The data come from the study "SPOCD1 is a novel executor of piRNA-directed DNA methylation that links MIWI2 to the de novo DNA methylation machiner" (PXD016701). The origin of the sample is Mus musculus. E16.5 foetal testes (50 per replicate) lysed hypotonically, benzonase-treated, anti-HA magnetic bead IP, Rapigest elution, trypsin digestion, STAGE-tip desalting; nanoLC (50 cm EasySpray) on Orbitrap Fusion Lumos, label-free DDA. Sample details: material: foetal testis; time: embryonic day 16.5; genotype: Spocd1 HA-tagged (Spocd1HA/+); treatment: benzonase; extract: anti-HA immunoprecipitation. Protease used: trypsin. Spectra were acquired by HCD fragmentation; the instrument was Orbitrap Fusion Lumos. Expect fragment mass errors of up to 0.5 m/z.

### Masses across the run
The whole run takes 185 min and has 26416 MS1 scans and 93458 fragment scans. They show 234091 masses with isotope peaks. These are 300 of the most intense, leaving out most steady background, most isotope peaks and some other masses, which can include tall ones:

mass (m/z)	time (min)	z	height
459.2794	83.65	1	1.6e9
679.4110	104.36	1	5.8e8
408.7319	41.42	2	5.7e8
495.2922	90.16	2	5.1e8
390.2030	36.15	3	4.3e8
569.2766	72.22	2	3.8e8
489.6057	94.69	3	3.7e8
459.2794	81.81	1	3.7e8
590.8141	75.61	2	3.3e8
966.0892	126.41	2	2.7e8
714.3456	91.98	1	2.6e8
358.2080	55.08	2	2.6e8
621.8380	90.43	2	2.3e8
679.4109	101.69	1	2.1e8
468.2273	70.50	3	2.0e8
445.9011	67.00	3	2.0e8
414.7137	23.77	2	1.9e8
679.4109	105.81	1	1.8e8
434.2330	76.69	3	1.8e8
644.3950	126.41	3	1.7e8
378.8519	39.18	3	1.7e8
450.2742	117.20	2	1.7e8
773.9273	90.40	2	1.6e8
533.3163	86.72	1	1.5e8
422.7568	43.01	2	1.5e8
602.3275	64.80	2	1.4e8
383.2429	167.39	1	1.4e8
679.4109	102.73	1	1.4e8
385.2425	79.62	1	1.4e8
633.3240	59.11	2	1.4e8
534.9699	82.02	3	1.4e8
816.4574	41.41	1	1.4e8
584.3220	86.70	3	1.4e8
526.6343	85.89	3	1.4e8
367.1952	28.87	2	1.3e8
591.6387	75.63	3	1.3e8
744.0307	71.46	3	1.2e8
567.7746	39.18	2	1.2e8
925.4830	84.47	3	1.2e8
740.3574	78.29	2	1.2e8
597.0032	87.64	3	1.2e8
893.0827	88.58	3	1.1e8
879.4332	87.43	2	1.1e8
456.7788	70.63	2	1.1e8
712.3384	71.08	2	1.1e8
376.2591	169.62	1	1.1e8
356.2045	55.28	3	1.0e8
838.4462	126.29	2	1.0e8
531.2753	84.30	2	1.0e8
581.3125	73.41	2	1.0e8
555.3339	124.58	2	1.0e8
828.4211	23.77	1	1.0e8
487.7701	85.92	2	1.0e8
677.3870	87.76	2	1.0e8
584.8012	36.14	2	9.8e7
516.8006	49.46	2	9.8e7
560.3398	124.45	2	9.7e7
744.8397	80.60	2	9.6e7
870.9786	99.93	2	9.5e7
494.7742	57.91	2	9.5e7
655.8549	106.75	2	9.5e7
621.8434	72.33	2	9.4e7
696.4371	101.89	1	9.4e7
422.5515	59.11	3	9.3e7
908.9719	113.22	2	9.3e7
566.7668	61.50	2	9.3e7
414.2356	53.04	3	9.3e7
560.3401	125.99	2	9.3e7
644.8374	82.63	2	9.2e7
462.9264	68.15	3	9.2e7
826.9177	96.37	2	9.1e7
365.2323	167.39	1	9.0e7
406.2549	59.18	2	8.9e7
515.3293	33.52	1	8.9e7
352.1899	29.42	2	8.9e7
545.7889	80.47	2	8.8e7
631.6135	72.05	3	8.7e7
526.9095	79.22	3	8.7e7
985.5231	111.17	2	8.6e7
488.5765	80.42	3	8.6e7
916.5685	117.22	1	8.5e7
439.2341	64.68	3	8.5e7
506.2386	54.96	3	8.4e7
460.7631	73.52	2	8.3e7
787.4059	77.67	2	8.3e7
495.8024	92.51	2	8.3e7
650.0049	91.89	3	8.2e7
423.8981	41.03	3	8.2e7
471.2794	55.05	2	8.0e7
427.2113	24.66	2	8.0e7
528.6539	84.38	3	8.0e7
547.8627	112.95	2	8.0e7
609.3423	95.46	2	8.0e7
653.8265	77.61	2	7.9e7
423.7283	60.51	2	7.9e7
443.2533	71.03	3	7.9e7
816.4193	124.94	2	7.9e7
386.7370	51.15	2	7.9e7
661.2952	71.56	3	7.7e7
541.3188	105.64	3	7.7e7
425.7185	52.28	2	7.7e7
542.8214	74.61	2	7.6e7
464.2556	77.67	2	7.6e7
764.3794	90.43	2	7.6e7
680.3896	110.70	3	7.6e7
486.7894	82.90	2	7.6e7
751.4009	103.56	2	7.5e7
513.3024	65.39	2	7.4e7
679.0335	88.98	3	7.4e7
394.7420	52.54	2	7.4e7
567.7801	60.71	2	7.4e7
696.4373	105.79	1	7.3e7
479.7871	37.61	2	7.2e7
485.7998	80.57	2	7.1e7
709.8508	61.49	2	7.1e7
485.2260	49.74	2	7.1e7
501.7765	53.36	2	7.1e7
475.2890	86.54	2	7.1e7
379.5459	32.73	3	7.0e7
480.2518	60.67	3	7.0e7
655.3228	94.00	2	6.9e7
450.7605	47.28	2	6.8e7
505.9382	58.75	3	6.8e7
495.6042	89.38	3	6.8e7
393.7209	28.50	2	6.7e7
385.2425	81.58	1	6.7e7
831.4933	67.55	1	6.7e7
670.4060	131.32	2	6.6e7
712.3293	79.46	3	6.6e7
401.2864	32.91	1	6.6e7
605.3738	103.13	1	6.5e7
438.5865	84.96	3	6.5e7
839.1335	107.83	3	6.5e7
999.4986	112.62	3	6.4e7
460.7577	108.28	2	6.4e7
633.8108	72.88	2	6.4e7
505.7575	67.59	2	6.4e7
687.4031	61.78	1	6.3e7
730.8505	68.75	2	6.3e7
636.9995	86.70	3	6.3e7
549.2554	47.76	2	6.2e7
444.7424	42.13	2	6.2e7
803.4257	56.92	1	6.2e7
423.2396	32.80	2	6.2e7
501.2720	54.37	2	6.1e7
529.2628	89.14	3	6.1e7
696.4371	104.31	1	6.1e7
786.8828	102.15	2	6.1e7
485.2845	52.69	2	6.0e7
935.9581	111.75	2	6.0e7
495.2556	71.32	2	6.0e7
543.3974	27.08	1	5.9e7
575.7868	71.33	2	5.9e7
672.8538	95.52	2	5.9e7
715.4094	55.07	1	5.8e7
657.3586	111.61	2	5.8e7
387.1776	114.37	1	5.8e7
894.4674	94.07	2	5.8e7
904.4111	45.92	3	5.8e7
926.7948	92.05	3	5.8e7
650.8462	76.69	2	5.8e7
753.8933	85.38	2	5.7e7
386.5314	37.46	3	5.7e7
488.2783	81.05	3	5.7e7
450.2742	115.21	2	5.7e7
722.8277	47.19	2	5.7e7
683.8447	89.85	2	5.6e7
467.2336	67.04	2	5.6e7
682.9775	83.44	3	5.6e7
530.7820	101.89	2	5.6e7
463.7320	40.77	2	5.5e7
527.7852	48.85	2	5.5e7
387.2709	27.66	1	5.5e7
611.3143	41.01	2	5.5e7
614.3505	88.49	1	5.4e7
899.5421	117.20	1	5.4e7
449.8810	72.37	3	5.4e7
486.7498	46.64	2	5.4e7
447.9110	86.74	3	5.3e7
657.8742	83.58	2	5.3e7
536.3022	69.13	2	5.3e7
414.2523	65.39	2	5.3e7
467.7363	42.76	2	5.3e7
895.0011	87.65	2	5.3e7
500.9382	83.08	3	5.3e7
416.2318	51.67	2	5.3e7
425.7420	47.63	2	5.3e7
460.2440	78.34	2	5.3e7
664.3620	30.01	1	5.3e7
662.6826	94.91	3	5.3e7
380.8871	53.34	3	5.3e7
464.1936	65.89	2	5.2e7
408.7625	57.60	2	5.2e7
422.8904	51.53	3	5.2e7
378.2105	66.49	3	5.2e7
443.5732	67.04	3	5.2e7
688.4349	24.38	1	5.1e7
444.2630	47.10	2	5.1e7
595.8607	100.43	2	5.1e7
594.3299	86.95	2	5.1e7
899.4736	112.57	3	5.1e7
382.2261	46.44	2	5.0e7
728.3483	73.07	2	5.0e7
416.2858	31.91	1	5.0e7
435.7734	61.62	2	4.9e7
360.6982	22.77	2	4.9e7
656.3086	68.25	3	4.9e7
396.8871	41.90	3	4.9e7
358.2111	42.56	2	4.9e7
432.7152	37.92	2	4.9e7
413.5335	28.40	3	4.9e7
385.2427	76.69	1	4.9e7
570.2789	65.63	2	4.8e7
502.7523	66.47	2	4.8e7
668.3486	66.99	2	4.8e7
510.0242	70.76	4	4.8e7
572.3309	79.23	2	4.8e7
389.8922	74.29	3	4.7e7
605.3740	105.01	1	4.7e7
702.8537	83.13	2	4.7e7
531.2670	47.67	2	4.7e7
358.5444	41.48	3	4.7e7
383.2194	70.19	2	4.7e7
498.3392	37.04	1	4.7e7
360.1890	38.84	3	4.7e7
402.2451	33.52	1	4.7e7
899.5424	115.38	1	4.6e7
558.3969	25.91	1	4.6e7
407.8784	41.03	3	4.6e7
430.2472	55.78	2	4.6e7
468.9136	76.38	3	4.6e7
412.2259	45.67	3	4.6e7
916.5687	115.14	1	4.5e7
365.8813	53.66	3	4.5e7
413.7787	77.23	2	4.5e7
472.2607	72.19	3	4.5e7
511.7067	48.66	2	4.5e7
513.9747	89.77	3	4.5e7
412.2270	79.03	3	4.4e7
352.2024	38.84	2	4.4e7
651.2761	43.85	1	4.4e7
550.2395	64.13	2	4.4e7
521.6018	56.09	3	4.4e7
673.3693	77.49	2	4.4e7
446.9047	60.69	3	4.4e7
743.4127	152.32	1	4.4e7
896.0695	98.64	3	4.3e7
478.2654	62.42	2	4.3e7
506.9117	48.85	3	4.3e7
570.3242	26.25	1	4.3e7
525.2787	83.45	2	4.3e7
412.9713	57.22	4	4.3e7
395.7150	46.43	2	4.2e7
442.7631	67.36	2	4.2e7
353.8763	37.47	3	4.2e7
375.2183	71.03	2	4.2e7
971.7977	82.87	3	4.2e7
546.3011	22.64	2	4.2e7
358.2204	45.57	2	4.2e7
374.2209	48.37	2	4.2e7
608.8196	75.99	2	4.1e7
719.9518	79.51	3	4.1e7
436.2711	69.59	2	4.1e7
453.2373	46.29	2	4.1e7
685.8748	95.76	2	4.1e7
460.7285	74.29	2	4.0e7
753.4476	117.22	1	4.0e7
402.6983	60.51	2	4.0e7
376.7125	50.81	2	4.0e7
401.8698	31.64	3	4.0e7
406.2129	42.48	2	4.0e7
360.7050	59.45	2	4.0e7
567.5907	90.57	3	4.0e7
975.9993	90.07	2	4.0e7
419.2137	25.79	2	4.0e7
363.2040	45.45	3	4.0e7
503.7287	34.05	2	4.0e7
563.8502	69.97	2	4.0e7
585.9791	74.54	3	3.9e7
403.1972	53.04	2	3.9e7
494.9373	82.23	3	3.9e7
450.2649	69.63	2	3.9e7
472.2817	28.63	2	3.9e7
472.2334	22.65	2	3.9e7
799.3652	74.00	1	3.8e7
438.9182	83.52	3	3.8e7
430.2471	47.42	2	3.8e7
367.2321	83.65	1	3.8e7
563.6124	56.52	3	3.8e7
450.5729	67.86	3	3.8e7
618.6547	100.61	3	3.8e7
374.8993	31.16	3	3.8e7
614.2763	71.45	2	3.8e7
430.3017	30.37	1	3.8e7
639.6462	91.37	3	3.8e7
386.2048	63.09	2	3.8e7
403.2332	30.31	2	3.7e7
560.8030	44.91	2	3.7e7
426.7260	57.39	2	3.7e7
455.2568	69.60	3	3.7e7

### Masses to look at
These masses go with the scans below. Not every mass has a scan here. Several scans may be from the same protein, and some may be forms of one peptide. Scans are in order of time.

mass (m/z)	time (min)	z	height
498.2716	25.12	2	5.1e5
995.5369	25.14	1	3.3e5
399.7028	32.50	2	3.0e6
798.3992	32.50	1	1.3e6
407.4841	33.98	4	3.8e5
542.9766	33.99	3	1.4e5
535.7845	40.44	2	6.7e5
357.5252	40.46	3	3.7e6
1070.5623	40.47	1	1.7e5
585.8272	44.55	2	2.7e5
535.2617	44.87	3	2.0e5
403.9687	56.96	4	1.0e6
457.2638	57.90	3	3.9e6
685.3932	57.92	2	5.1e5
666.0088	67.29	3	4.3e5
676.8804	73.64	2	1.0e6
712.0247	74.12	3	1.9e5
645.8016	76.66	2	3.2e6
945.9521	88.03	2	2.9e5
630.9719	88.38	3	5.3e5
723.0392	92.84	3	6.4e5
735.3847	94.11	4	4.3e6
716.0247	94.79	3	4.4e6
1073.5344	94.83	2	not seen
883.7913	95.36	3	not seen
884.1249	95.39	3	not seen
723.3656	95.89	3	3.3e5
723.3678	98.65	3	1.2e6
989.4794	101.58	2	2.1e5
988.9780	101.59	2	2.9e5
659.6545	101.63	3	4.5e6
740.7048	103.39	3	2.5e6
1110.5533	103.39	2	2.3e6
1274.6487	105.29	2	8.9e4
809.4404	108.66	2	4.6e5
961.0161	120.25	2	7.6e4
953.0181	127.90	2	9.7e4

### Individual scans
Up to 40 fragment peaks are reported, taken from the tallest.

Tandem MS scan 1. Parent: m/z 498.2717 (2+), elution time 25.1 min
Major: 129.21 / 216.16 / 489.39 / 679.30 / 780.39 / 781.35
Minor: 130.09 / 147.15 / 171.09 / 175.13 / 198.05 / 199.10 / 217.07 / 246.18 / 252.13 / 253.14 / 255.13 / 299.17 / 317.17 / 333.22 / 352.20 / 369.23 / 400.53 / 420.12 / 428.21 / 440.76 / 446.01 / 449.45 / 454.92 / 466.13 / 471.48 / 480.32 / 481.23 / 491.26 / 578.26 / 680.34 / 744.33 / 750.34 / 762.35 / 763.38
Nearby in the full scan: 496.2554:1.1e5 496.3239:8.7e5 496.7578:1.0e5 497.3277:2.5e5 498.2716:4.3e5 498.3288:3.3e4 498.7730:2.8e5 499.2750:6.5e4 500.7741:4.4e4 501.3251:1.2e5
Peak assignments: 147.15 (y1 +K), 246.18 (y2 +V), 333.22 (y3 +S), 420.12 (y4 +S), 491.26 (y5 +A), 578.26 (y6 +S), 679.30 (y7 +T), 780.39 (y8 +T), 454.92 (y9^2+ +K), 216.16 (b2 +SK), 317.17 (b3 +T), 750.34 (b8), 129.21 (y1-H2O), 762.35 (y8-H2O), 198.05 (b2-H2O), 299.17 (b3-H2O), 489.39 (precursor-H2O^2+), 680.34 (y7 M+1), 781.35 (y8 M+1)
Top hit: SKTTSASSVK
Reliability: 0.99

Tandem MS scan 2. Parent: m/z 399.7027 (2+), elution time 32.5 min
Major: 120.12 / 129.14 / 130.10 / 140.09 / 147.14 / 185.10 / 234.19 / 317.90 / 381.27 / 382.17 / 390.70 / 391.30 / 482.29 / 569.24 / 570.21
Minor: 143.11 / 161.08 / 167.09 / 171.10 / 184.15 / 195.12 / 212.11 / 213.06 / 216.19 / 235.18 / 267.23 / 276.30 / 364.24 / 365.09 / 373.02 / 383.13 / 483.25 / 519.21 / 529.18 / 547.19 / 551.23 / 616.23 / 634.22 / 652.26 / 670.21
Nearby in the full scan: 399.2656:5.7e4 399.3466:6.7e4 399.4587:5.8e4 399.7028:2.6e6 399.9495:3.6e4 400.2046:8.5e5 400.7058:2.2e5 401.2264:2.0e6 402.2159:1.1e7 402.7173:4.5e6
Peak assignments: 147.14 (y1 +K), 234.19 (y2 +S), 381.27 (y3 +F), 482.29 (y4 +T), 569.24 (y5 +S), 652.26 (b6), 129.14 (y1-H2O), 216.19 (y2-H2O), 364.24 (y3-NH3), 212.11 (b2-H2O), 547.19 (b5-H2O), 634.22 (b6-H2O), 390.70 (precursor-H2O^2+), 120.12 (immonium F), 483.25 (y4 M+1), 570.21 (y5 M+1)
Top hit: QTSTFSK
Reliability: 0.99

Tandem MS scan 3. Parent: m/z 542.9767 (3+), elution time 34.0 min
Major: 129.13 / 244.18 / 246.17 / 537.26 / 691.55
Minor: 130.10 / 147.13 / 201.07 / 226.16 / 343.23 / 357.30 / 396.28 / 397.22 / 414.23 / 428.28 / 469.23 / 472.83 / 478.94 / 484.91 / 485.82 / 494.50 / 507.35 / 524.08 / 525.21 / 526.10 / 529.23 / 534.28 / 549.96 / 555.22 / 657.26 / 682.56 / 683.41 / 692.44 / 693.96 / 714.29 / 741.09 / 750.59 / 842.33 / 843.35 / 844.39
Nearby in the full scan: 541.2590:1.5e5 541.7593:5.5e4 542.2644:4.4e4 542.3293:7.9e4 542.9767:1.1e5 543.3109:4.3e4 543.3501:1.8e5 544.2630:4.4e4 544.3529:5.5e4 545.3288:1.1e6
Peak assignments: 147.13 (y1 +K), 246.17 (y2 +V), 529.23 (y5 +PAD), 657.26 (y6 +K), 714.29 (y7 +G), 843.35 (y8 +E), 472.83 (y9^2+ +T), 555.22 (b5), 485.82 (b9^2+), 549.96 (b10^2+ +K), 691.55 (b13^2+ +PAD), 741.09 (b14^2+ +V), 494.50 (b14^3+), 343.23 (y3-H2O), 682.56 (b13-H2O^2+), 226.16 (a2), 129.13 (a1 or y1-H2O), 414.23 (y4-H2O or a4), 844.39 (y8 M+1)
Top hit: RPTSIKTEGKPADVK
Reliability: 0.99

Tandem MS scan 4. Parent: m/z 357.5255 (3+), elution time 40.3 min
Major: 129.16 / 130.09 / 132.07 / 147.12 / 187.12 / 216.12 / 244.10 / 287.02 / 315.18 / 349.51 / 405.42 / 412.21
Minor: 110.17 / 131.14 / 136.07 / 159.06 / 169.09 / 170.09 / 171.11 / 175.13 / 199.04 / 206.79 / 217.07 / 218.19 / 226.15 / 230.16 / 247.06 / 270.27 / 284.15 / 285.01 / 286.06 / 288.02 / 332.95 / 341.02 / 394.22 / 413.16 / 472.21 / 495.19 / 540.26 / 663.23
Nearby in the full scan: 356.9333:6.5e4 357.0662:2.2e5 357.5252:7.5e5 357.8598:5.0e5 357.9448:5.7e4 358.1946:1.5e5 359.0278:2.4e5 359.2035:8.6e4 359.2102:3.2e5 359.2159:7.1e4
Peak assignments: 147.12 (y1 +K), 315.18 (y3 +PA), 412.21 (y4 +P), 540.26 (y5 +K), 244.10 (b2 +GW), 129.16 (y1-H2O), 394.22 (y4-H2O), 226.15 (b2-H2O), 216.12 (a2), 159.06 (immonium W), 413.16 (y4 M+1)
Top hit: GWEGTKPPAK
Reliability: 0.99

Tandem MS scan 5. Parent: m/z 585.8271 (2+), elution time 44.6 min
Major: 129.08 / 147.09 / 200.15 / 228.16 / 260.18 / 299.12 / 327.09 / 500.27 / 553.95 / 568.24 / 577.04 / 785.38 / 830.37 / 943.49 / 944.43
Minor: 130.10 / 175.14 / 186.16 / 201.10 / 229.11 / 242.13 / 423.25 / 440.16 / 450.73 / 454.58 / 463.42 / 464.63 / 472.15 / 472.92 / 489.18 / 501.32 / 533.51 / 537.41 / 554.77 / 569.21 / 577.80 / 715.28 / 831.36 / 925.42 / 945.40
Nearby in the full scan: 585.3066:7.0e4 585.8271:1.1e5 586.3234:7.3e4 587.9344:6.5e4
Peak assignments: 147.09 (y1 +K), 500.27 (y5), 715.28 (y7 +SK), 830.37 (y8 +D), 943.49 (y9 +L), 472.15 (y9^2+), 228.16 (b2 +NI), 129.08 (y1-H2O), 925.42 (y9-H2O), 463.42 (y9-H2O^2+), 200.15 (a2), 577.04 (precursor-H2O^2+), 501.32 (y5 M+1), 944.43 (y9 M+1)
Top hit: NILDSKPAANK
Reliability: 0.90
Alternatives: QLVNNDNLLK - 0.05
More than one sequence is compatible with the scan.

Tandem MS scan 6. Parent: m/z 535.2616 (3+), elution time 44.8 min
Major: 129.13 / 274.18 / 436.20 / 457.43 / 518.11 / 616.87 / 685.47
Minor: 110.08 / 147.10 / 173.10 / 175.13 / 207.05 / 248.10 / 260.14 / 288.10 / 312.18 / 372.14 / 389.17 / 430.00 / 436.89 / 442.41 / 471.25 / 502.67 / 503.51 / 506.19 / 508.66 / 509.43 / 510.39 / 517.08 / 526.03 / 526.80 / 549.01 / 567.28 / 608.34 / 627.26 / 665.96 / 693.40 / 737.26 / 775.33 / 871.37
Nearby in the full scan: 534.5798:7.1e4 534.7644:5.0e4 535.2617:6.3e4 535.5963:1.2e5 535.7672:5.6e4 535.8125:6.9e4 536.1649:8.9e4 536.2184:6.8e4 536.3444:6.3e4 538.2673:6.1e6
Peak assignments: 175.13 (y1 +R), 274.18 (y2 +V), 389.17 (y3 +D), 518.11 (y4 +E), 775.33 (y6 +EK), 502.67 (y8^2+ +TQ), 567.28 (y9^2+ +E), 616.87 (y10^2+ +V), 685.47 (y11^2+ +H), 457.43 (y11^3+), 372.14 (b3 +SFH), 471.25 (b4 +V), 665.96 (b11^2+), 207.05 (a2), 110.08 (immonium H)
Top hit: SFHVETQEKEDVR
Reliability: 0.99

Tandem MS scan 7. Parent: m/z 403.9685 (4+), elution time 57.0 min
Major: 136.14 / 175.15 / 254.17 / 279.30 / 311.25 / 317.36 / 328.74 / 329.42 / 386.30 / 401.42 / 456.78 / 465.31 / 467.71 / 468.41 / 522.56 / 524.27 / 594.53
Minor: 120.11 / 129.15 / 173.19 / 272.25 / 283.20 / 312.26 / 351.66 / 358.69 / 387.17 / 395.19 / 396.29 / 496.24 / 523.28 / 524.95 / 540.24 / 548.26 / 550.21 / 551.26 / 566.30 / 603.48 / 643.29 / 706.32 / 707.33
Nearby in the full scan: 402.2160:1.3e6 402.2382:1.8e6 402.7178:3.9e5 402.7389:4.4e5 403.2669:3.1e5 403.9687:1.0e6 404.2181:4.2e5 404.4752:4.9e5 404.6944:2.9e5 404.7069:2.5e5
Peak assignments: 175.15 (y1 +R), 279.30 (y4^2+ +PRE), 328.74 (y5^2+ +V), 386.30 (y6^2+ +D), 467.71 (y7^2+ +Y), 524.27 (y8^2+ +L), 603.48 (y10^2+ +GT), 254.17 (b2 +RP), 311.25 (b3 +G), 465.31 (b5 +PG), 566.30 (b6 +T), 548.26 (b6-H2O), 129.15 (a1), 283.20 (a3), 136.14 (immonium Y)
Top hit: RPGPGTLYDVPRER
Reliability: 0.99

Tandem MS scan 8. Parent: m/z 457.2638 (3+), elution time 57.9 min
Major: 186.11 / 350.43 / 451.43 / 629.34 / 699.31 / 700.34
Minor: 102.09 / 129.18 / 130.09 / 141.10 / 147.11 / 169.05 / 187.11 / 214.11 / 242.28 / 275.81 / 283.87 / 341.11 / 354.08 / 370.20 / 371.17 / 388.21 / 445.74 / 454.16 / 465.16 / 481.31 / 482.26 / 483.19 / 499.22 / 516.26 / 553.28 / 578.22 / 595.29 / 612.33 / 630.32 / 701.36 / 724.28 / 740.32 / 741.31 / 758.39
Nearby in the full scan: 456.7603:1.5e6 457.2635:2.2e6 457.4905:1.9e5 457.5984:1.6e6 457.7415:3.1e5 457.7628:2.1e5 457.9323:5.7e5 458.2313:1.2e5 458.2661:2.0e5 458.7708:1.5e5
Peak assignments: 147.11 (y1 +K), 388.21 (y3 +QL), 516.26 (y4 +Q), 629.34 (y5 +L), 758.39 (y6 +E), 499.22 (b5), 370.20 (y3-H2O), 169.05 (b2-NH3), 481.31 (b5-H2O), 186.11 (b2 or b4^2+), 451.43 (precursor-H2O^3+), 630.32 (y5 M+1)
Top hit: QGKGQLELQQLK
Reliability: 0.99

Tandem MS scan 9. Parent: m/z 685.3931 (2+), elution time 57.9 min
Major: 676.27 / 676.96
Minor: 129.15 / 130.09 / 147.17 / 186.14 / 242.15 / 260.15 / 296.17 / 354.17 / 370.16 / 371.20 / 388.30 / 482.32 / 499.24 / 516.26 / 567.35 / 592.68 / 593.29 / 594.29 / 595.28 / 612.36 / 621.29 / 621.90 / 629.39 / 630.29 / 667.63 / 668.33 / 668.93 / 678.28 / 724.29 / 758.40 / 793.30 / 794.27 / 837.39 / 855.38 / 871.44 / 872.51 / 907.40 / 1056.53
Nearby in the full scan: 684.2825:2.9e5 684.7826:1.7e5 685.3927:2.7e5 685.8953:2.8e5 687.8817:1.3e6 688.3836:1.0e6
The same neutral mass as scan 8, at another charge and at about the same time. Recurring here: scan 8's y1, y3, y4, y5 and y6.
Peak assignments: 147.17 (y1 +K), 260.15 (y2 +L), 388.30 (y3 +Q), 516.26 (y4 +Q), 629.39 (y5 +L), 758.40 (y6 +E), 871.44 (y7 +L), 1056.53 (y9 +GQ), 621.29 (y11^2+ +GK), 186.14 (b2 +QG), 129.15 (y1-H2O), 242.15 (y2-H2O), 370.16 (y3-H2O), 296.17 (b3-H2O), 354.17 (b4-NH3), 482.32 (b5-NH3), 595.28 (b6-NH3), 724.29 (b7-NH3), 837.39 (b8-NH3), 676.27 (precursor-H2O^2+), 630.29 (y5 M+1), 872.51 (y7 M+1)
Top hit: QGKGQLELQQLK
Reliability: 0.99

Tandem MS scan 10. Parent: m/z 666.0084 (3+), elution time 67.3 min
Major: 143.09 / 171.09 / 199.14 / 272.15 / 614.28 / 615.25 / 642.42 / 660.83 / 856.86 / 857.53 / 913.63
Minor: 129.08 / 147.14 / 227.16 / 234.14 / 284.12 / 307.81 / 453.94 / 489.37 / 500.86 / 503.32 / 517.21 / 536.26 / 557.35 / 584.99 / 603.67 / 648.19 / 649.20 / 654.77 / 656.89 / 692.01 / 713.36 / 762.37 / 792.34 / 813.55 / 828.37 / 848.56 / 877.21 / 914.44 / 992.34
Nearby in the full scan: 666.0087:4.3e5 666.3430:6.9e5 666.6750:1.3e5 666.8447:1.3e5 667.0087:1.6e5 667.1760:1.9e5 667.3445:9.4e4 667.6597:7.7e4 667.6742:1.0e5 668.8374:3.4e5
Peak assignments: 147.14 (y1 +K), 234.14 (y2 +S), 517.21 (y5 +PSV), 614.28 (y6 +P), 307.81 (y6^2+), 713.36 (y7 +V), 828.37 (y8 +D), 813.55 (y15^2+), 856.86 (y16^2+ +S), 913.63 (y17^2+ +L), 171.09 (b2 +GL), 284.12 (b3 +L), 453.94 (b9^2+), 503.32 (b10^2+ +V), 584.99 (b11^2+ +Y), 642.42 (b12^2+ +D), 692.01 (b13^2+ +V), 129.08 (y1-H2O), 143.09 (a2), 615.25 (y6 M+1)
Top hit: GLLSSSHHSVYDVPPSVSK
Reliability: 0.99

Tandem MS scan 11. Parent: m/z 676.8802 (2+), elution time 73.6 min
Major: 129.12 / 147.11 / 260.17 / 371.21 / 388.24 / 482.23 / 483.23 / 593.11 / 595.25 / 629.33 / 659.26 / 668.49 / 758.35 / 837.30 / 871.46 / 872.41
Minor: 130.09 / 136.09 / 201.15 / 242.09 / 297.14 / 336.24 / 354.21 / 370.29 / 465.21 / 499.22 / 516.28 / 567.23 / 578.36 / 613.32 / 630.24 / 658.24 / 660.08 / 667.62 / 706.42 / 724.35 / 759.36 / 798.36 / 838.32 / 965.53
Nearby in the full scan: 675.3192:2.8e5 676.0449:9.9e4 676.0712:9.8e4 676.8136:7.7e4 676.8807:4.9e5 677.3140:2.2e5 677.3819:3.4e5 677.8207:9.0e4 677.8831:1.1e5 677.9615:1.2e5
Against scan 8, this peptide measures about 17.02 Da lighter. Recurring here: scan 8's y1, y3, y4, y5 and y6. Shifted by that mass: that scan's b5 to 482.23.
Peak assignments: 147.11 (y1 +K), 260.17 (y2 +L), 388.24 (y3 +Q), 516.28 (y4 +Q), 629.33 (y5 +L), 758.35 (y6 +E), 871.46 (y7 +L), 593.11 (y10^2+ +KGQ), 297.14 (b3 +[Gln->pyro-Glu]-QGK), 354.21 (b4 +G), 482.23 (b5 +Q), 595.25 (b6 +L), 724.35 (b7 +E), 837.30 (b8 +L), 965.53 (b9 +Q), 129.12 (y1-H2O), 242.09 (y2-H2O), 370.29 (y3-H2O), 499.22 (y4-NH3), 336.24 (b4-H2O), 465.21 (b5-NH3), 578.36 (b6-NH3), 630.24 (y5 M+1), 759.36 (y6 M+1), 838.32 (b8 M+1), 872.41 (y7 M+1)
Top hit: [Gln->pyro-Glu]-QGKGQLELQQLK
Reliability: 0.99

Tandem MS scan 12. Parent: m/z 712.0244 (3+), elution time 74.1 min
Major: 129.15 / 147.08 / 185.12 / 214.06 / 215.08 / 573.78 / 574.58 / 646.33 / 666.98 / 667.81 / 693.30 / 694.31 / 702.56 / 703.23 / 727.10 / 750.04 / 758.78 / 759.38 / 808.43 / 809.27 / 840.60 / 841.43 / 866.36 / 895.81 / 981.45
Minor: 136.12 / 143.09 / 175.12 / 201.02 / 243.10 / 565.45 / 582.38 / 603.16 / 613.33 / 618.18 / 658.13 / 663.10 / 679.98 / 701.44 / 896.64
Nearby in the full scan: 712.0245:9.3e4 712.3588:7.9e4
Peak assignments: 147.08 (y1 +K), 666.98 (y12^2+), 758.78 (y14^2+ +PS), 840.60 (y15^2+ +Y), 143.09 (b2 +AA), 214.06 (b3 +A), 809.27 (b16^2+), 129.15 (y1-H2O), 701.44 (y13-H2O^2+), 750.04 (y14-H2O^2+), 618.18 (b6 or y11^2+), 136.12 (immonium Y)
Top hit: AAALQYPSPSAAQDM[Oxidation]VDRVK
Reliability: 0.90

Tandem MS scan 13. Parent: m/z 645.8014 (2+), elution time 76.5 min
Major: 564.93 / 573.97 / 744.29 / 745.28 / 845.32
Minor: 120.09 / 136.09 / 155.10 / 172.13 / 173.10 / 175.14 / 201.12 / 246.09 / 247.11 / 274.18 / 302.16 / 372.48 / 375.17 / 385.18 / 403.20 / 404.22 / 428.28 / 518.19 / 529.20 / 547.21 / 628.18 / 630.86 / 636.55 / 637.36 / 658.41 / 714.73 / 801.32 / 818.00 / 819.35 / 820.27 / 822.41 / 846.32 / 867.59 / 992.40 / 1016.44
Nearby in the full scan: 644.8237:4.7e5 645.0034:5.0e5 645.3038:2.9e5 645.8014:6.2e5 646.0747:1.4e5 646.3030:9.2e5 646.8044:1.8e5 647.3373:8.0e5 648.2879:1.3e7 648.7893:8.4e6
Peak assignments: 175.14 (y1 +R), 403.20 (y3 +LD), 518.19 (y4 +D), 744.29 (y6 +PE), 845.32 (y7 +T), 992.40 (y8 +F), 573.97 (y10^2+ +PG), 547.21 (b6), 385.18 (y3-H2O), 564.93 (y10-H2O^2+), 428.28 (b5-H2O), 529.20 (b6-H2O), 120.09 (immonium F), 404.22 (y3 M+1), 745.28 (y6 M+1), 846.32 (y7 M+1)
Top hit: GSPGFTPEDLDR
Reliability: 0.99

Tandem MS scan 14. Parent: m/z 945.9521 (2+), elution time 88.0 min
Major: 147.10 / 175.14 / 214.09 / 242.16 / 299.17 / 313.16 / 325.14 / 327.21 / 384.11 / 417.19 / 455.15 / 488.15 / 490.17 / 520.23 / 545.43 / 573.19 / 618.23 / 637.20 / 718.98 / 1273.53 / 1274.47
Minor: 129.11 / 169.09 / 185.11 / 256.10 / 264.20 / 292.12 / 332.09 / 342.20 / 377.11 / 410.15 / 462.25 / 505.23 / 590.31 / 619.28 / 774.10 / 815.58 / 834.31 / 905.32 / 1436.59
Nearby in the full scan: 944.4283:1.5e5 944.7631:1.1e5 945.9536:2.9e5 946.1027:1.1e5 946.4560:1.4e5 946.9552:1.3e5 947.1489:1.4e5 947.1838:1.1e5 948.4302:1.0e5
Relative to scan 12, this peptide measures about 243.16 Da lighter. Shared peaks include scan 12's b3. Moved by the same mass, divided by the ion's charge: that scan's y12^2+ to 545.43 (y10^2+ here), y14^2+ to 637.20 (y12^2+ here), y15^2+ to 718.98 (y13^2+ here).
Peak assignments: 175.14 (y1 +R), 520.23 (y4 +MVD), 834.31 (y7 +AQD), 905.32 (y8 +A), 545.43 (y10^2+ +PS), 1273.53 (y12 +PS), 637.20 (y12^2+), 1436.59 (y13 +Y), 718.98 (y13^2+), 214.09 (b3 +AAA), 327.21 (b4 +L), 455.15 (b5 +Q), 618.23 (b6 +Y), 774.10 (y14-H2O^2+), 299.17 (a4), 590.31 (a6), 619.28 (b6 M+1), 1274.47 (y12 M+1)
Top hit: AAALQYPSPSAAQDMVDR
Reliability: 0.99

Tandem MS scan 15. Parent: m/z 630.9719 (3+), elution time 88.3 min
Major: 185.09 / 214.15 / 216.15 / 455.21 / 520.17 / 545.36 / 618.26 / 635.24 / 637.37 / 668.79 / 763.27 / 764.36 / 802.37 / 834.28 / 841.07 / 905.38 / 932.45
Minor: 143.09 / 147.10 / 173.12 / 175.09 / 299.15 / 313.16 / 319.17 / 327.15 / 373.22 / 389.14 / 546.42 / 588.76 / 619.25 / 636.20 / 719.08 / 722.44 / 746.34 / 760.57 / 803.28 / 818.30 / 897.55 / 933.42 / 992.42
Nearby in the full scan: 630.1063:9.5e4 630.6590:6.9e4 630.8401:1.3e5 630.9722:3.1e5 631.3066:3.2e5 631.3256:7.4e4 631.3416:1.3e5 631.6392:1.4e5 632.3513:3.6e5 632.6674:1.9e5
Same neutral mass as scan 14, at another charge and at about the same time. The peaks in common include scan 14's b6, y1, y4, y7, y8, y10^2+, y12^2+ and y13^2+.
Peak assignments: 175.09 (y1 +R), 389.14 (y3 +VD), 520.17 (y4 +M), 635.24 (y5 +D), 763.27 (y6 +Q), 834.28 (y7 +A), 905.38 (y8 +A), 992.42 (y9 +S), 545.36 (y10^2+ +P), 588.76 (y11^2+ +S), 637.37 (y12^2+ +P), 719.08 (y13^2+ +Y), 143.09 (b2 +AA), 214.15 (b3 +A), 327.15 (b4 +L), 455.21 (b5 +Q), 618.26 (b6 +Y), 802.37 (b8 +PS), 746.34 (y6-NH3), 299.15 (a4), 619.25 (b6 M+1), 636.20 (y5 M+1), 764.36 (y6 M+1)
Top hit: AAALQYPSPSAAQDMVDR
Reliability: 0.99

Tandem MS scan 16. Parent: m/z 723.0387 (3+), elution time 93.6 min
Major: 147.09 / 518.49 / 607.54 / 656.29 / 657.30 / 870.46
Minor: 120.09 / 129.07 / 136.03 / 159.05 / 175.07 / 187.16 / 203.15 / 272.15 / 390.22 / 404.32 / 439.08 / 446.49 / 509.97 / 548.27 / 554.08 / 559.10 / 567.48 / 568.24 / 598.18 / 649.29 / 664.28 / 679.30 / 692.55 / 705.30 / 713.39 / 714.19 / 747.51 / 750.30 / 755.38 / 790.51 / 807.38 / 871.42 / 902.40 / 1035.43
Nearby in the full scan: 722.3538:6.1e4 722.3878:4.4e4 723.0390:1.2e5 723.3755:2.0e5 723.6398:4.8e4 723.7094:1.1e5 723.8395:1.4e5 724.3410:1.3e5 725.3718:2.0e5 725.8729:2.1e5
Peak assignments: 147.09 (y1 +K), 656.29 (y6), 755.38 (y7 +V), 870.46 (y8 +D), 807.38 (b8), 404.32 (b8^2+), 1035.43 (b10 +LD), 518.49 (b10^2+), 649.29 (b12^2+ +VY), 129.07 (y1-H2O), 902.40 (b9-H2O), 747.51 (b14-H2O^2+), 136.03 (immonium Y), 657.30 (y6 M+1), 871.42 (y8 M+1)
Top hit: GPNGRDPLLDVYDVPPSVEK
Reliability: 0.90

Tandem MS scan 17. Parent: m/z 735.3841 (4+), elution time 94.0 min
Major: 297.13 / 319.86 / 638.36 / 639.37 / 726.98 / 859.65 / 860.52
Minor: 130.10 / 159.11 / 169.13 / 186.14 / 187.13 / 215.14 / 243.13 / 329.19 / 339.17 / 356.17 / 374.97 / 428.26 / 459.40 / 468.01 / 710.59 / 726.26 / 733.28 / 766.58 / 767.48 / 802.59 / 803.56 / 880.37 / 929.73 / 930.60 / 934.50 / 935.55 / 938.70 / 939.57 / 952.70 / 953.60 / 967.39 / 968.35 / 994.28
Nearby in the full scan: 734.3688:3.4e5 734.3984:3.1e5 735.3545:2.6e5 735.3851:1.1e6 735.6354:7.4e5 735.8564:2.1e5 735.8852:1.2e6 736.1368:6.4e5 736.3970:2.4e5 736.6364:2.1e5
Peak assignments: 329.19 (y3 +PGR), 428.26 (y4 +V), 638.36 (y6 +PL), 319.86 (y6^2+), 766.58 (y7 +Q), 934.50 (y9 +PA), 468.01 (y9^2+), 243.13 (b2 +LE), 710.59 (b12^2+), 802.59 (b14^2+ +LA), 859.65 (b15^2+ +N), 952.70 (b16^2+ +W), 215.14 (a2 or y2-NH3), 159.11 (immonium W), 639.37 (y6 M+1), 935.55 (y9 M+1)
Top hit: LEQEVSRPIDHDLANWTPAQPLVPGR
Reliability: 0.90

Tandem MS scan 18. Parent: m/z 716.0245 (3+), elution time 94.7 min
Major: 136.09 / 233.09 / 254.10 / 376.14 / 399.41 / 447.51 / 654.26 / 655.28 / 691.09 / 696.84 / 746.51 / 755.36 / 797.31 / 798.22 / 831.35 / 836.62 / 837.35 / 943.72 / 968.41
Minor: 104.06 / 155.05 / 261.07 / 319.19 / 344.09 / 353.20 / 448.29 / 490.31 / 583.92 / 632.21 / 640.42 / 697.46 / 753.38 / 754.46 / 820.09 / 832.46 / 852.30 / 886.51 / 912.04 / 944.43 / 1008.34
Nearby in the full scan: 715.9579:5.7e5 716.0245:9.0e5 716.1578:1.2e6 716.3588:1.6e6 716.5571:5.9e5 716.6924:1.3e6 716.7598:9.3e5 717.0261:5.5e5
Peak assignments: 319.19 (y3 +SGR), 831.35 (y8), 968.41 (y9 +H), 583.92 (y11^2+ +VV), 640.42 (y12^2+ +L), 691.09 (y13^2+ +T), 755.36 (y14^2+ +Q), 836.62 (y15^2+ +Y), 943.72 (y17^2+ +DV), 1008.34 (y18^2+ +E), 261.07 (b2 +ME), 376.14 (b3 +D), 233.09 (a2), 104.06 (immonium M), 136.09 (immonium Y), 832.46 (y8 M+1)
Top hit: MEDVYQTLVVHGQVLDSGR
Reliability: 0.99

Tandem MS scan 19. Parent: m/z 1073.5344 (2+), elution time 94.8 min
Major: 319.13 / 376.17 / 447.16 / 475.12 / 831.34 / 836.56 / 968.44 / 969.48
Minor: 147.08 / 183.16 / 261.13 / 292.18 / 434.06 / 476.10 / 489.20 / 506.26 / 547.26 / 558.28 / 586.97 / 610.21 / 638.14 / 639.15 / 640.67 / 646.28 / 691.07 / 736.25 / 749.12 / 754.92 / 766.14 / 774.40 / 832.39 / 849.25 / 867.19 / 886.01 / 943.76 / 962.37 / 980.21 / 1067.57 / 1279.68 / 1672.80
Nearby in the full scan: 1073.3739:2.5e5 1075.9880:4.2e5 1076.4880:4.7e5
Same neutral mass as scan 18, at another charge and at about the same time. Shared peaks include scan 18's b3, y3, y8, y9, y13^2+, y14^2+, y15^2+ and y17^2+.
Peak assignments: 319.13 (y3 +SGR), 434.06 (y4 +D), 547.26 (y5 +L), 646.28 (y6 +V), 774.40 (y7 +Q), 831.34 (y8 +G), 968.44 (y9 +H), 1067.57 (y10 +V), 1279.68 (y12 +LV), 691.07 (y13^2+ +T), 754.92 (y14^2+ +Q), 836.56 (y15^2+ +Y), 886.01 (y16^2+ +V), 943.76 (y17^2+ +D), 261.13 (b2 +ME), 376.17 (b3 +D), 475.12 (b4 +V), 638.14 (b5 +Y), 766.14 (b6 +Q), 867.19 (b7 +T), 749.12 (b6-NH3), 849.25 (b7-H2O), 962.37 (b8-H2O), 447.16 (a4), 610.21 (a5), 476.10 (b4 M+1), 832.39 (y8 M+1), 969.48 (y9 M+1)
Top hit: MEDVYQTLVVHGQVLDSGR
Reliability: 0.99

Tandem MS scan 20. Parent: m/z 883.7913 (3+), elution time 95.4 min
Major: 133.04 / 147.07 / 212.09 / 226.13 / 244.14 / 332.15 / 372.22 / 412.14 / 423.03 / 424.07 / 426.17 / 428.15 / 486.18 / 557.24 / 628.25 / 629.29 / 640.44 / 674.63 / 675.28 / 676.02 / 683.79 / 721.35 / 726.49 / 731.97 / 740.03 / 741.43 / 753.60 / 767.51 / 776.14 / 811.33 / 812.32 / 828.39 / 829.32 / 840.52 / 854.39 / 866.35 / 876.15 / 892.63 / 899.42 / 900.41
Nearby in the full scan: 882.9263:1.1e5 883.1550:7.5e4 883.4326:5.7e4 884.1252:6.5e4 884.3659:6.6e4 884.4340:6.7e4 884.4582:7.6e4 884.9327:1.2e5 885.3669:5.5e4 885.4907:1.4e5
Peak assignments: 147.07 (y1 +K), 372.22 (y3 +PQ), 486.18 (y4 +N), 557.24 (y5 +A), 628.25 (y6 +A), 741.43 (y7 +I), 828.39 (y8 +S), 899.42 (y9 +A), 892.63 (y17^2+), 212.09 (b2 +NP), 426.17 (b4 +DV), 866.35 (b8), 640.44 (b11^2+ +RQE), 683.79 (b12^2+ +S), 776.14 (b14^2+ +LA), 876.15 (b16^2+ +AE), 811.33 (b15^2+ or y8-NH3), 629.29 (y6 M+1), 900.41 (y9 M+1)
Top hit: NPDVQQALRQESLAAEASIAANPQK
Reliability: 0.99

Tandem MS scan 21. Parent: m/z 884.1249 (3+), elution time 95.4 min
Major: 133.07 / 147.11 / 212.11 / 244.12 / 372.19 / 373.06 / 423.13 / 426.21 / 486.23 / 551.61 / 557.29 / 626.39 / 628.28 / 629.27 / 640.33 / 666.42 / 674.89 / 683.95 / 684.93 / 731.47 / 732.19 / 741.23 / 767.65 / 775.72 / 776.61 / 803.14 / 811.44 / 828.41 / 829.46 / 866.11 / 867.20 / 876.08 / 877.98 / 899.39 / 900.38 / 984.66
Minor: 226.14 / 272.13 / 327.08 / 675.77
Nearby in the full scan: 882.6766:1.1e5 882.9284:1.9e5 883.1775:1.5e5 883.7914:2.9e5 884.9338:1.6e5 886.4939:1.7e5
Peak assignments: 147.11 (y1 +K), 372.19 (y3 +PQ), 486.23 (y4 +N), 244.12 (y4^2+), 557.29 (y5 +A), 628.28 (y6 +A), 828.41 (y8 +SI), 899.39 (y9 +A), 984.66 (y19^2+), 212.11 (b2 +NP), 327.08 (b3 +D), 426.21 (b4 +V), 640.33 (b11^2+), 683.95 (b12^2+ +S), 811.44 (b15^2+ +LAA), 876.08 (b16^2+ +E), 877.98 (precursor-H2O^3+), 373.06 (y3 M+1), 629.27 (y6 M+1), 829.46 (y8 M+1), 900.38 (y9 M+1)
Top hit: NPDVQQALRQESLAAEASIAANPQK with an M+1 precursor
Reliability: 0.99

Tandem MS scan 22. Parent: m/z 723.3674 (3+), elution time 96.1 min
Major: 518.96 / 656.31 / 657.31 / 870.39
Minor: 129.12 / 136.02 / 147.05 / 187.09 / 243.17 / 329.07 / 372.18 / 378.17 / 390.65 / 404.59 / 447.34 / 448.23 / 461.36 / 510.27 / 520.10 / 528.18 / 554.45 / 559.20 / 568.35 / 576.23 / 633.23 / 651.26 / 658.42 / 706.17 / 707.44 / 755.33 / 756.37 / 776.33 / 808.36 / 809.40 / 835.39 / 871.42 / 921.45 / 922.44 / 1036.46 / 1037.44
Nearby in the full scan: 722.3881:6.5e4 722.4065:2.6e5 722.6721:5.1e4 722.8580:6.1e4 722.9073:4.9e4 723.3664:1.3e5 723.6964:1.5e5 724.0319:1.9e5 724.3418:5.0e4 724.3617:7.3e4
Against scan 16, the neutral mass is about 0.99 Da heavier. Shared peaks include scan 16's b8^2+, b10^2+, y1, y6, y7 and y8.
Peak assignments: 147.05 (y1 +K), 559.20 (y5), 656.31 (y6 +P), 755.33 (y7 +V), 378.17 (y7^2+), 870.39 (y8 +D), 808.36 (b8), 404.59 (b8^2+), 461.36 (b9^2+ +L), 1036.46 (b10 +D), 518.96 (b10^2+), 568.35 (b11^2+ +V), 707.44 (b13^2+ +YD), 129.12 (y1-H2O), 921.45 (b9 or y16^2+), 136.02 (immonium Y), 657.31 (y6 M+1), 756.37 (y7 M+1), 809.40 (b8 M+1), 871.42 (y8 M+1), 1037.44 (b10 M+1)
Top hit: GPN[Deamidated]GRDPLLDVYDVPPSVEK
Reliability: 0.75
Alternatives: something else - 0.25

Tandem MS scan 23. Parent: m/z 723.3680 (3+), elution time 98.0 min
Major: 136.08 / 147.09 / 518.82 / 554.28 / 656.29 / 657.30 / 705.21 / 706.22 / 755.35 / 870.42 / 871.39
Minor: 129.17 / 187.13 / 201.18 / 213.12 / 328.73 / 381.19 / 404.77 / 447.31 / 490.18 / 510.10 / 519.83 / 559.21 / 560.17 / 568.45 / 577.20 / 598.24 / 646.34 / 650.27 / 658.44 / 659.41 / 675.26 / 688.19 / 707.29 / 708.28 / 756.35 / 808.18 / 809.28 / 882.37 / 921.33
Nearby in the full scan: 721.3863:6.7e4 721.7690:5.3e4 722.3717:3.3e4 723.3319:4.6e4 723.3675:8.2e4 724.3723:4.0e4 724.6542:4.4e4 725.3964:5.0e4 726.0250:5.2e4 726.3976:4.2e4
Against scan 16, the neutral mass is about 0.99 Da heavier. Recurring here: that scan's b8^2+, b10^2+, y1, y6, y7 and y8.
Peak assignments: 147.09 (y1 +K), 559.21 (y5), 656.29 (y6 +P), 328.73 (y6^2+), 755.35 (y7 +V), 870.42 (y8 +D), 598.24 (b6), 404.77 (b8^2+ +PL), 518.82 (b10^2+ +LD), 568.45 (b11^2+ +V), 650.27 (b12^2+ +Y), 921.33 (b9 or y16^2+), 136.08 (immonium Y), 657.30 (y6 M+1), 756.35 (y7 M+1)
Top hit: GPN[Deamidated]GRDPLLDVYDVPPSVEK
Reliability: 0.90

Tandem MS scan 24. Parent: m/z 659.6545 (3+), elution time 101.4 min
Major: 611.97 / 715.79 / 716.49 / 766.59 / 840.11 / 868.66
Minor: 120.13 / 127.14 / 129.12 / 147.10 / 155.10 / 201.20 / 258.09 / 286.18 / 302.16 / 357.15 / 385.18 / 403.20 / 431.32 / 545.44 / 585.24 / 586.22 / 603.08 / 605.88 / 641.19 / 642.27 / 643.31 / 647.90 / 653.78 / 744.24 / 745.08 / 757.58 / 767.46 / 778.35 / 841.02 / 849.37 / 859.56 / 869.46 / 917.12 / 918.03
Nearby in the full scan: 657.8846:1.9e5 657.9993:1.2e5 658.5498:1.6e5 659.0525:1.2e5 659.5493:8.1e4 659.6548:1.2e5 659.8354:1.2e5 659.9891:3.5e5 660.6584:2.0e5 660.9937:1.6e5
Peak assignments: 431.32 (y7^2+), 545.44 (y9^2+ +LD), 603.08 (y10^2+ +D), 715.79 (y12^2+ +PE), 766.59 (y13^2+ +T), 840.11 (y14^2+ +F), 868.66 (y15^2+ +G), 917.12 (y16^2+ +P), 611.97 (y16^3+), 778.35 (b15^2+), 605.88 (y16-H2O^3+), 127.14 (b2-H2O), 653.78 (precursor-H2O^3+), 120.13 (immonium F)
Top hit: GSPGFTPEDLDRLVAC[Carbamidomethyl]SR
Reliability: 0.99

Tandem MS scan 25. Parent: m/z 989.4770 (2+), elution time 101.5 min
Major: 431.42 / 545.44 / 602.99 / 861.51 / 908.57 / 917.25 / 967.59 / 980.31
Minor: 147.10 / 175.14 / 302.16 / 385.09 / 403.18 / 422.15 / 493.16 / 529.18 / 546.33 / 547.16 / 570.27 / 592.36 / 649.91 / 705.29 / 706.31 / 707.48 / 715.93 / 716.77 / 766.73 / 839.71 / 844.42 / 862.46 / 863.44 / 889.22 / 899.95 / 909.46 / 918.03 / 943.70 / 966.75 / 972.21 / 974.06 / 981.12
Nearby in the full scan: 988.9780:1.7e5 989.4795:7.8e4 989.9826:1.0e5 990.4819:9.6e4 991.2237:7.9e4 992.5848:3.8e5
Peak assignments: 175.14 (y1 +R), 422.15 (y3 +C[Carbamidomethyl]S), 493.16 (y4 +A), 592.36 (y5 +V), 705.29 (y6 +L), 861.51 (y7 +R), 545.44 (y9^2+ +LD), 602.99 (y10^2+ +D), 715.93 (y12^2+ +PE), 839.71 (y14^2+ +FT), 917.25 (y16^2+ +PG), 547.16 (b6), 844.42 (y7-NH3), 529.18 (b6-H2O), 980.31 (precursor-H2O^2+), 862.46 (y7 M+1)
Top hit: GSPGFTPEDLDRLVAC[Carbamidomethyl]SR with an M+1 precursor
Reliability: 0.99

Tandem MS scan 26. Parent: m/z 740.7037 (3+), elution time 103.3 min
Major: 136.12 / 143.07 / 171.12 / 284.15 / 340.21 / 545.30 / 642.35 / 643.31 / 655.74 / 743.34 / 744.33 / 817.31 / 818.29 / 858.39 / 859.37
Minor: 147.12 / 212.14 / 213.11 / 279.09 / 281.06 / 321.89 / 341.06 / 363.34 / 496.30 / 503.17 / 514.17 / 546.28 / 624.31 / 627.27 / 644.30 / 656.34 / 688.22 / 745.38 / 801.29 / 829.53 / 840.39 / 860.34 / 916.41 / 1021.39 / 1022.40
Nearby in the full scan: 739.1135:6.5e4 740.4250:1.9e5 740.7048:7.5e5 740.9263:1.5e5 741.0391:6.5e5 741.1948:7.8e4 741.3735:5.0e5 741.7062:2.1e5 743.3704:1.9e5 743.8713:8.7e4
Peak assignments: 147.12 (y1 +K), 545.30 (y5), 642.35 (y6 +P), 321.89 (y6^2+), 743.34 (y7 +T), 858.39 (y8 +D), 1021.39 (y9 +Y), 171.12 (b2 +GL), 284.15 (b3 +L), 624.31 (y6-H2O), 840.39 (y8-H2O), 829.53 (b15-H2O^2+), 143.07 (a2), 136.12 (immonium Y), 643.31 (y6 M+1), 744.33 (y7 M+1), 859.37 (y8 M+1)
Top hit: GLLPNQYGQEVYDTPPMAVK
Reliability: 0.90

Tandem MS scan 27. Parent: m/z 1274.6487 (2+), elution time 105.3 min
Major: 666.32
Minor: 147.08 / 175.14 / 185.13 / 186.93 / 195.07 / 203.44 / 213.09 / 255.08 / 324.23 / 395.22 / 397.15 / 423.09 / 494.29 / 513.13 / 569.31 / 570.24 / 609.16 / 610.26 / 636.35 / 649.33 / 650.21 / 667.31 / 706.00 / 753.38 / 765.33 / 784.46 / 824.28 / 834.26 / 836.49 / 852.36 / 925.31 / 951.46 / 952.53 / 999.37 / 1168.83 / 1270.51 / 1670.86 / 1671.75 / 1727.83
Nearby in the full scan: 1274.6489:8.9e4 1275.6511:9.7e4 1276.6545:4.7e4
Peak assignments: 175.14 (y1 +R), 569.31 (y5), 666.32 (y6 +P), 765.33 (y7 +V), 836.49 (y8 +A), 999.37 (y9 +Y), 1270.51 (y12 +DGV), 1670.86 (y16), 1727.83 (y17 +G), 1168.83 (y23^2+), 213.09 (b2 +VL), 649.33 (y6-NH3), 195.07 (b2-H2O), 185.13 (a2), 570.24 (y5 M+1), 667.31 (y6 M+1), 1671.75 (y16 M+1)
Top hit: VLPPEVADGSVVDDGVYAVPPPAER
Reliability: 0.90

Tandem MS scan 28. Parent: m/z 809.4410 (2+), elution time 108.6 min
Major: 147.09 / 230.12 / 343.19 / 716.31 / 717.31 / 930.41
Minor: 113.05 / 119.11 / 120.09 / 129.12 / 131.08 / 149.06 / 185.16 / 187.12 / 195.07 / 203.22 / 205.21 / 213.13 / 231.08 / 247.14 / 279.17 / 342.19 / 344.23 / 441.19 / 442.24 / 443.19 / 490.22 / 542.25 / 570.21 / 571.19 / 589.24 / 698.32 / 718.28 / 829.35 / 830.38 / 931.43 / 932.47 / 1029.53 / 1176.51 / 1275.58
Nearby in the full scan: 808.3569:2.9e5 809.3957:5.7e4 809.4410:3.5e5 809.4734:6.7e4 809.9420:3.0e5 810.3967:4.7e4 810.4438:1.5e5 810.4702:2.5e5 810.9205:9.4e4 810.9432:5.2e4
Peak assignments: 147.09 (y1 +K), 490.22 (y4 +DVE), 716.31 (y6 +PE), 829.35 (y7 +L), 930.41 (y8 +T), 1029.53 (y9 +V), 1176.51 (y10 +F), 1275.58 (y11 +V), 230.12 (b2 +TQ), 343.19 (b3 +I), 442.24 (b4 +V), 589.24 (b5 +F), 129.12 (y1-H2O), 698.32 (y6-H2O), 213.13 (b2-NH3), 120.09 (immonium F), 717.31 (y6 M+1), 830.38 (y7 M+1), 931.43 (y8 M+1)
Top hit: TQIVFVTLPEDVEK
Reliability: 0.99

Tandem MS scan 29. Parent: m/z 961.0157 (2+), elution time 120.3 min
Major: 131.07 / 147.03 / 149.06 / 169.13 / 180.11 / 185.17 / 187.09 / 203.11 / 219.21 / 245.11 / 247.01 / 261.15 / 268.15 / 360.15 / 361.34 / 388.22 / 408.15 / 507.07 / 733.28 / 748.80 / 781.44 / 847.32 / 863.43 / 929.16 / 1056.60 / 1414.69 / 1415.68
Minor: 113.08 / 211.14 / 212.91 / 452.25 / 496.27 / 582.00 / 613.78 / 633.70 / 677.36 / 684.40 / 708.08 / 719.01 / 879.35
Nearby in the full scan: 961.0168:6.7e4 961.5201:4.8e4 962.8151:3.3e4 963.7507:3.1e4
Peak assignments: 733.28 (y6), 1056.60 (y9 +PLL), 1414.69 (y13), 708.08 (y13^2+), 781.44 (y14^2+ +M[Oxidation]), 247.01 (b2 +FV), 360.15 (b3 +L), 507.07 (b4 +M[Oxidation]), 847.32 (b8-H2O), 219.21 (a2), 361.34 (b3 M+1)
Top hit: FVLM[Oxidation]PSSSPLLTFRPVN
Reliability: 0.90

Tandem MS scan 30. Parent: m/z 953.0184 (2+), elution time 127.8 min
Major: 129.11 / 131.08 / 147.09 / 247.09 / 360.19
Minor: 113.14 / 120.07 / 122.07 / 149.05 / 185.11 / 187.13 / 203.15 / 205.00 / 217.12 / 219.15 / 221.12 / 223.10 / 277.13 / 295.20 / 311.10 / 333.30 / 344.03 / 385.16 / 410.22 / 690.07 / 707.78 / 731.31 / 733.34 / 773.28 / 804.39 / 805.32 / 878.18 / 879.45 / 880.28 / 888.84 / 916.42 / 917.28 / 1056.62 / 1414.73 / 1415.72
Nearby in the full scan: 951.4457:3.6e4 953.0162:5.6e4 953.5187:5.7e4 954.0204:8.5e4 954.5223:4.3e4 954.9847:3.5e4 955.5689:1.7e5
Relative to scan 29, this peptide measures about 15.99 Da lighter. Shared peaks include scan 29's b2, b3, y6, y9, y13 and y13^2+. Moved by the same mass, divided by the ion's charge: scan 29's y14^2+ to 773.28.
Peak assignments: 733.34 (y6), 1056.62 (y9 +PLL), 1414.73 (y13), 707.78 (y13^2+), 773.28 (y14^2+ +M), 879.45 (y16^2+ +VL), 247.09 (b2 +FV), 360.19 (b3 +L), 311.10 (y3-H2O), 219.15 (a2), 1415.72 (y13 M+1)
Top hit: FVLMPSSSPLLTFRPVN
Reliability: 0.90

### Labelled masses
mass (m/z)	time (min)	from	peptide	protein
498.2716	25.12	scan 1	SKTTSASSVK	Map4
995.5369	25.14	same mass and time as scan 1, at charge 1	SKTTSASSVK	Map4
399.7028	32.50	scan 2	QTSTFSK	Bcar1
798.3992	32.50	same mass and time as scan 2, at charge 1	QTSTFSK	Bcar1
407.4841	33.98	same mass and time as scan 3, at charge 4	RPTSIKTEGKPADVK	Map4
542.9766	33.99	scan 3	RPTSIKTEGKPADVK	Map4
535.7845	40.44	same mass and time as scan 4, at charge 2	GWEGTKPPAK	Bcar1
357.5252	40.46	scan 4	GWEGTKPPAK	Bcar1
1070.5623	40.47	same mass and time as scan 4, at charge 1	GWEGTKPPAK	Bcar1
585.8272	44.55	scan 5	NILDSKPAANK	-
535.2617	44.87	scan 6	SFHVETQEKEDVR	Cyp11b1
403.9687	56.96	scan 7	RPGPGTLYDVPRER	Bcar1
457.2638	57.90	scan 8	QGKGQLELQQLK	Bcar1
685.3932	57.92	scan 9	QGKGQLELQQLK	Bcar1
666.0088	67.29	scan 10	GLLSSSHHSVYDVPPSVSK	Bcar1
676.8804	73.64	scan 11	[Gln->pyro-Glu]-QGKGQLELQQLK	Bcar1
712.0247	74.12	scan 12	AAALQYPSPSAAQDM[Oxidation]VDRVK	Bcar1
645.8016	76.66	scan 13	GSPGFTPEDLDR	Bcar1
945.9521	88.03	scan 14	AAALQYPSPSAAQDMVDR	Bcar1
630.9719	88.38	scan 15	AAALQYPSPSAAQDMVDR	Bcar1
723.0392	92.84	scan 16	GPNGRDPLLDVYDVPPSVEK	Bcar1
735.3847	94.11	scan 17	LEQEVSRPIDHDLANWTPAQPLVPGR	Bcar1
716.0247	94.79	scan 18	MEDVYQTLVVHGQVLDSGR	Bcar1
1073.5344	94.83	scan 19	MEDVYQTLVVHGQVLDSGR	Bcar1
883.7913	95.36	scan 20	NPDVQQALRQESLAAEASIAANPQK	Cyp11b1
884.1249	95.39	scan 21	NPDVQQALRQESLAAEASIAANPQK with an M+1 precursor	Cyp11b1
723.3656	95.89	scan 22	GPN[Deamidated]GRDPLLDVYDVPPSVEK (uncertain)	Bcar1, if the peptide is right
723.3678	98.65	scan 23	GPN[Deamidated]GRDPLLDVYDVPPSVEK	Bcar1
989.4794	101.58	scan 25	GSPGFTPEDLDRLVAC[Carbamidomethyl]SR with an M+1 precursor	Bcar1
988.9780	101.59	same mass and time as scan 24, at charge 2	GSPGFTPEDLDRLVAC[Carbamidomethyl]SR	Bcar1
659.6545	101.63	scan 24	GSPGFTPEDLDRLVAC[Carbamidomethyl]SR	Bcar1
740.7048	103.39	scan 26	GLLPNQYGQEVYDTPPMAVK	Bcar1
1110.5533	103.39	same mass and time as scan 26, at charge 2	GLLPNQYGQEVYDTPPMAVK	Bcar1
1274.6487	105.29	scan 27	VLPPEVADGSVVDDGVYAVPPPAER	Bcar1
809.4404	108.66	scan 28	TQIVFVTLPEDVEK	Cyp11b1
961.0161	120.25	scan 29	FVLM[Oxidation]PSSSPLLTFRPVN	Cyp11b1
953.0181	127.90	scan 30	FVLMPSSSPLLTFRPVN	Cyp11b1

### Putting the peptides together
- Scans 1 and 3: 2 peptides of Microtubule-associated protein 4 (Map4, P27546). These scans cover residues 806-820 and 834-843 of its 1125 residues.
- Scans 2, 4, 7, 8, 9, 10, 11, 12, 13, 14, 15, 16, 17, 18, 19, 23, 24, 25, 26 and 27: 14 peptides of Breast cancer anti-estrogen resistance protein 1 (Bcar1, Q61140). These scans cover residues 148-154, 206-215, 260-318, 384-422, 552-588, 695-706, 711-736 and 836-855 of its 874 residues. Scan 22 may belong here too.
- Scans 6, 20, 21, 28, 29 and 30: 4 peptides of steroid 11beta-monooxygenase (Cyp11b1, Q3TG86). These scans cover residues 88-101, 334-358, 468-480 and 485-501 of its 501 residues.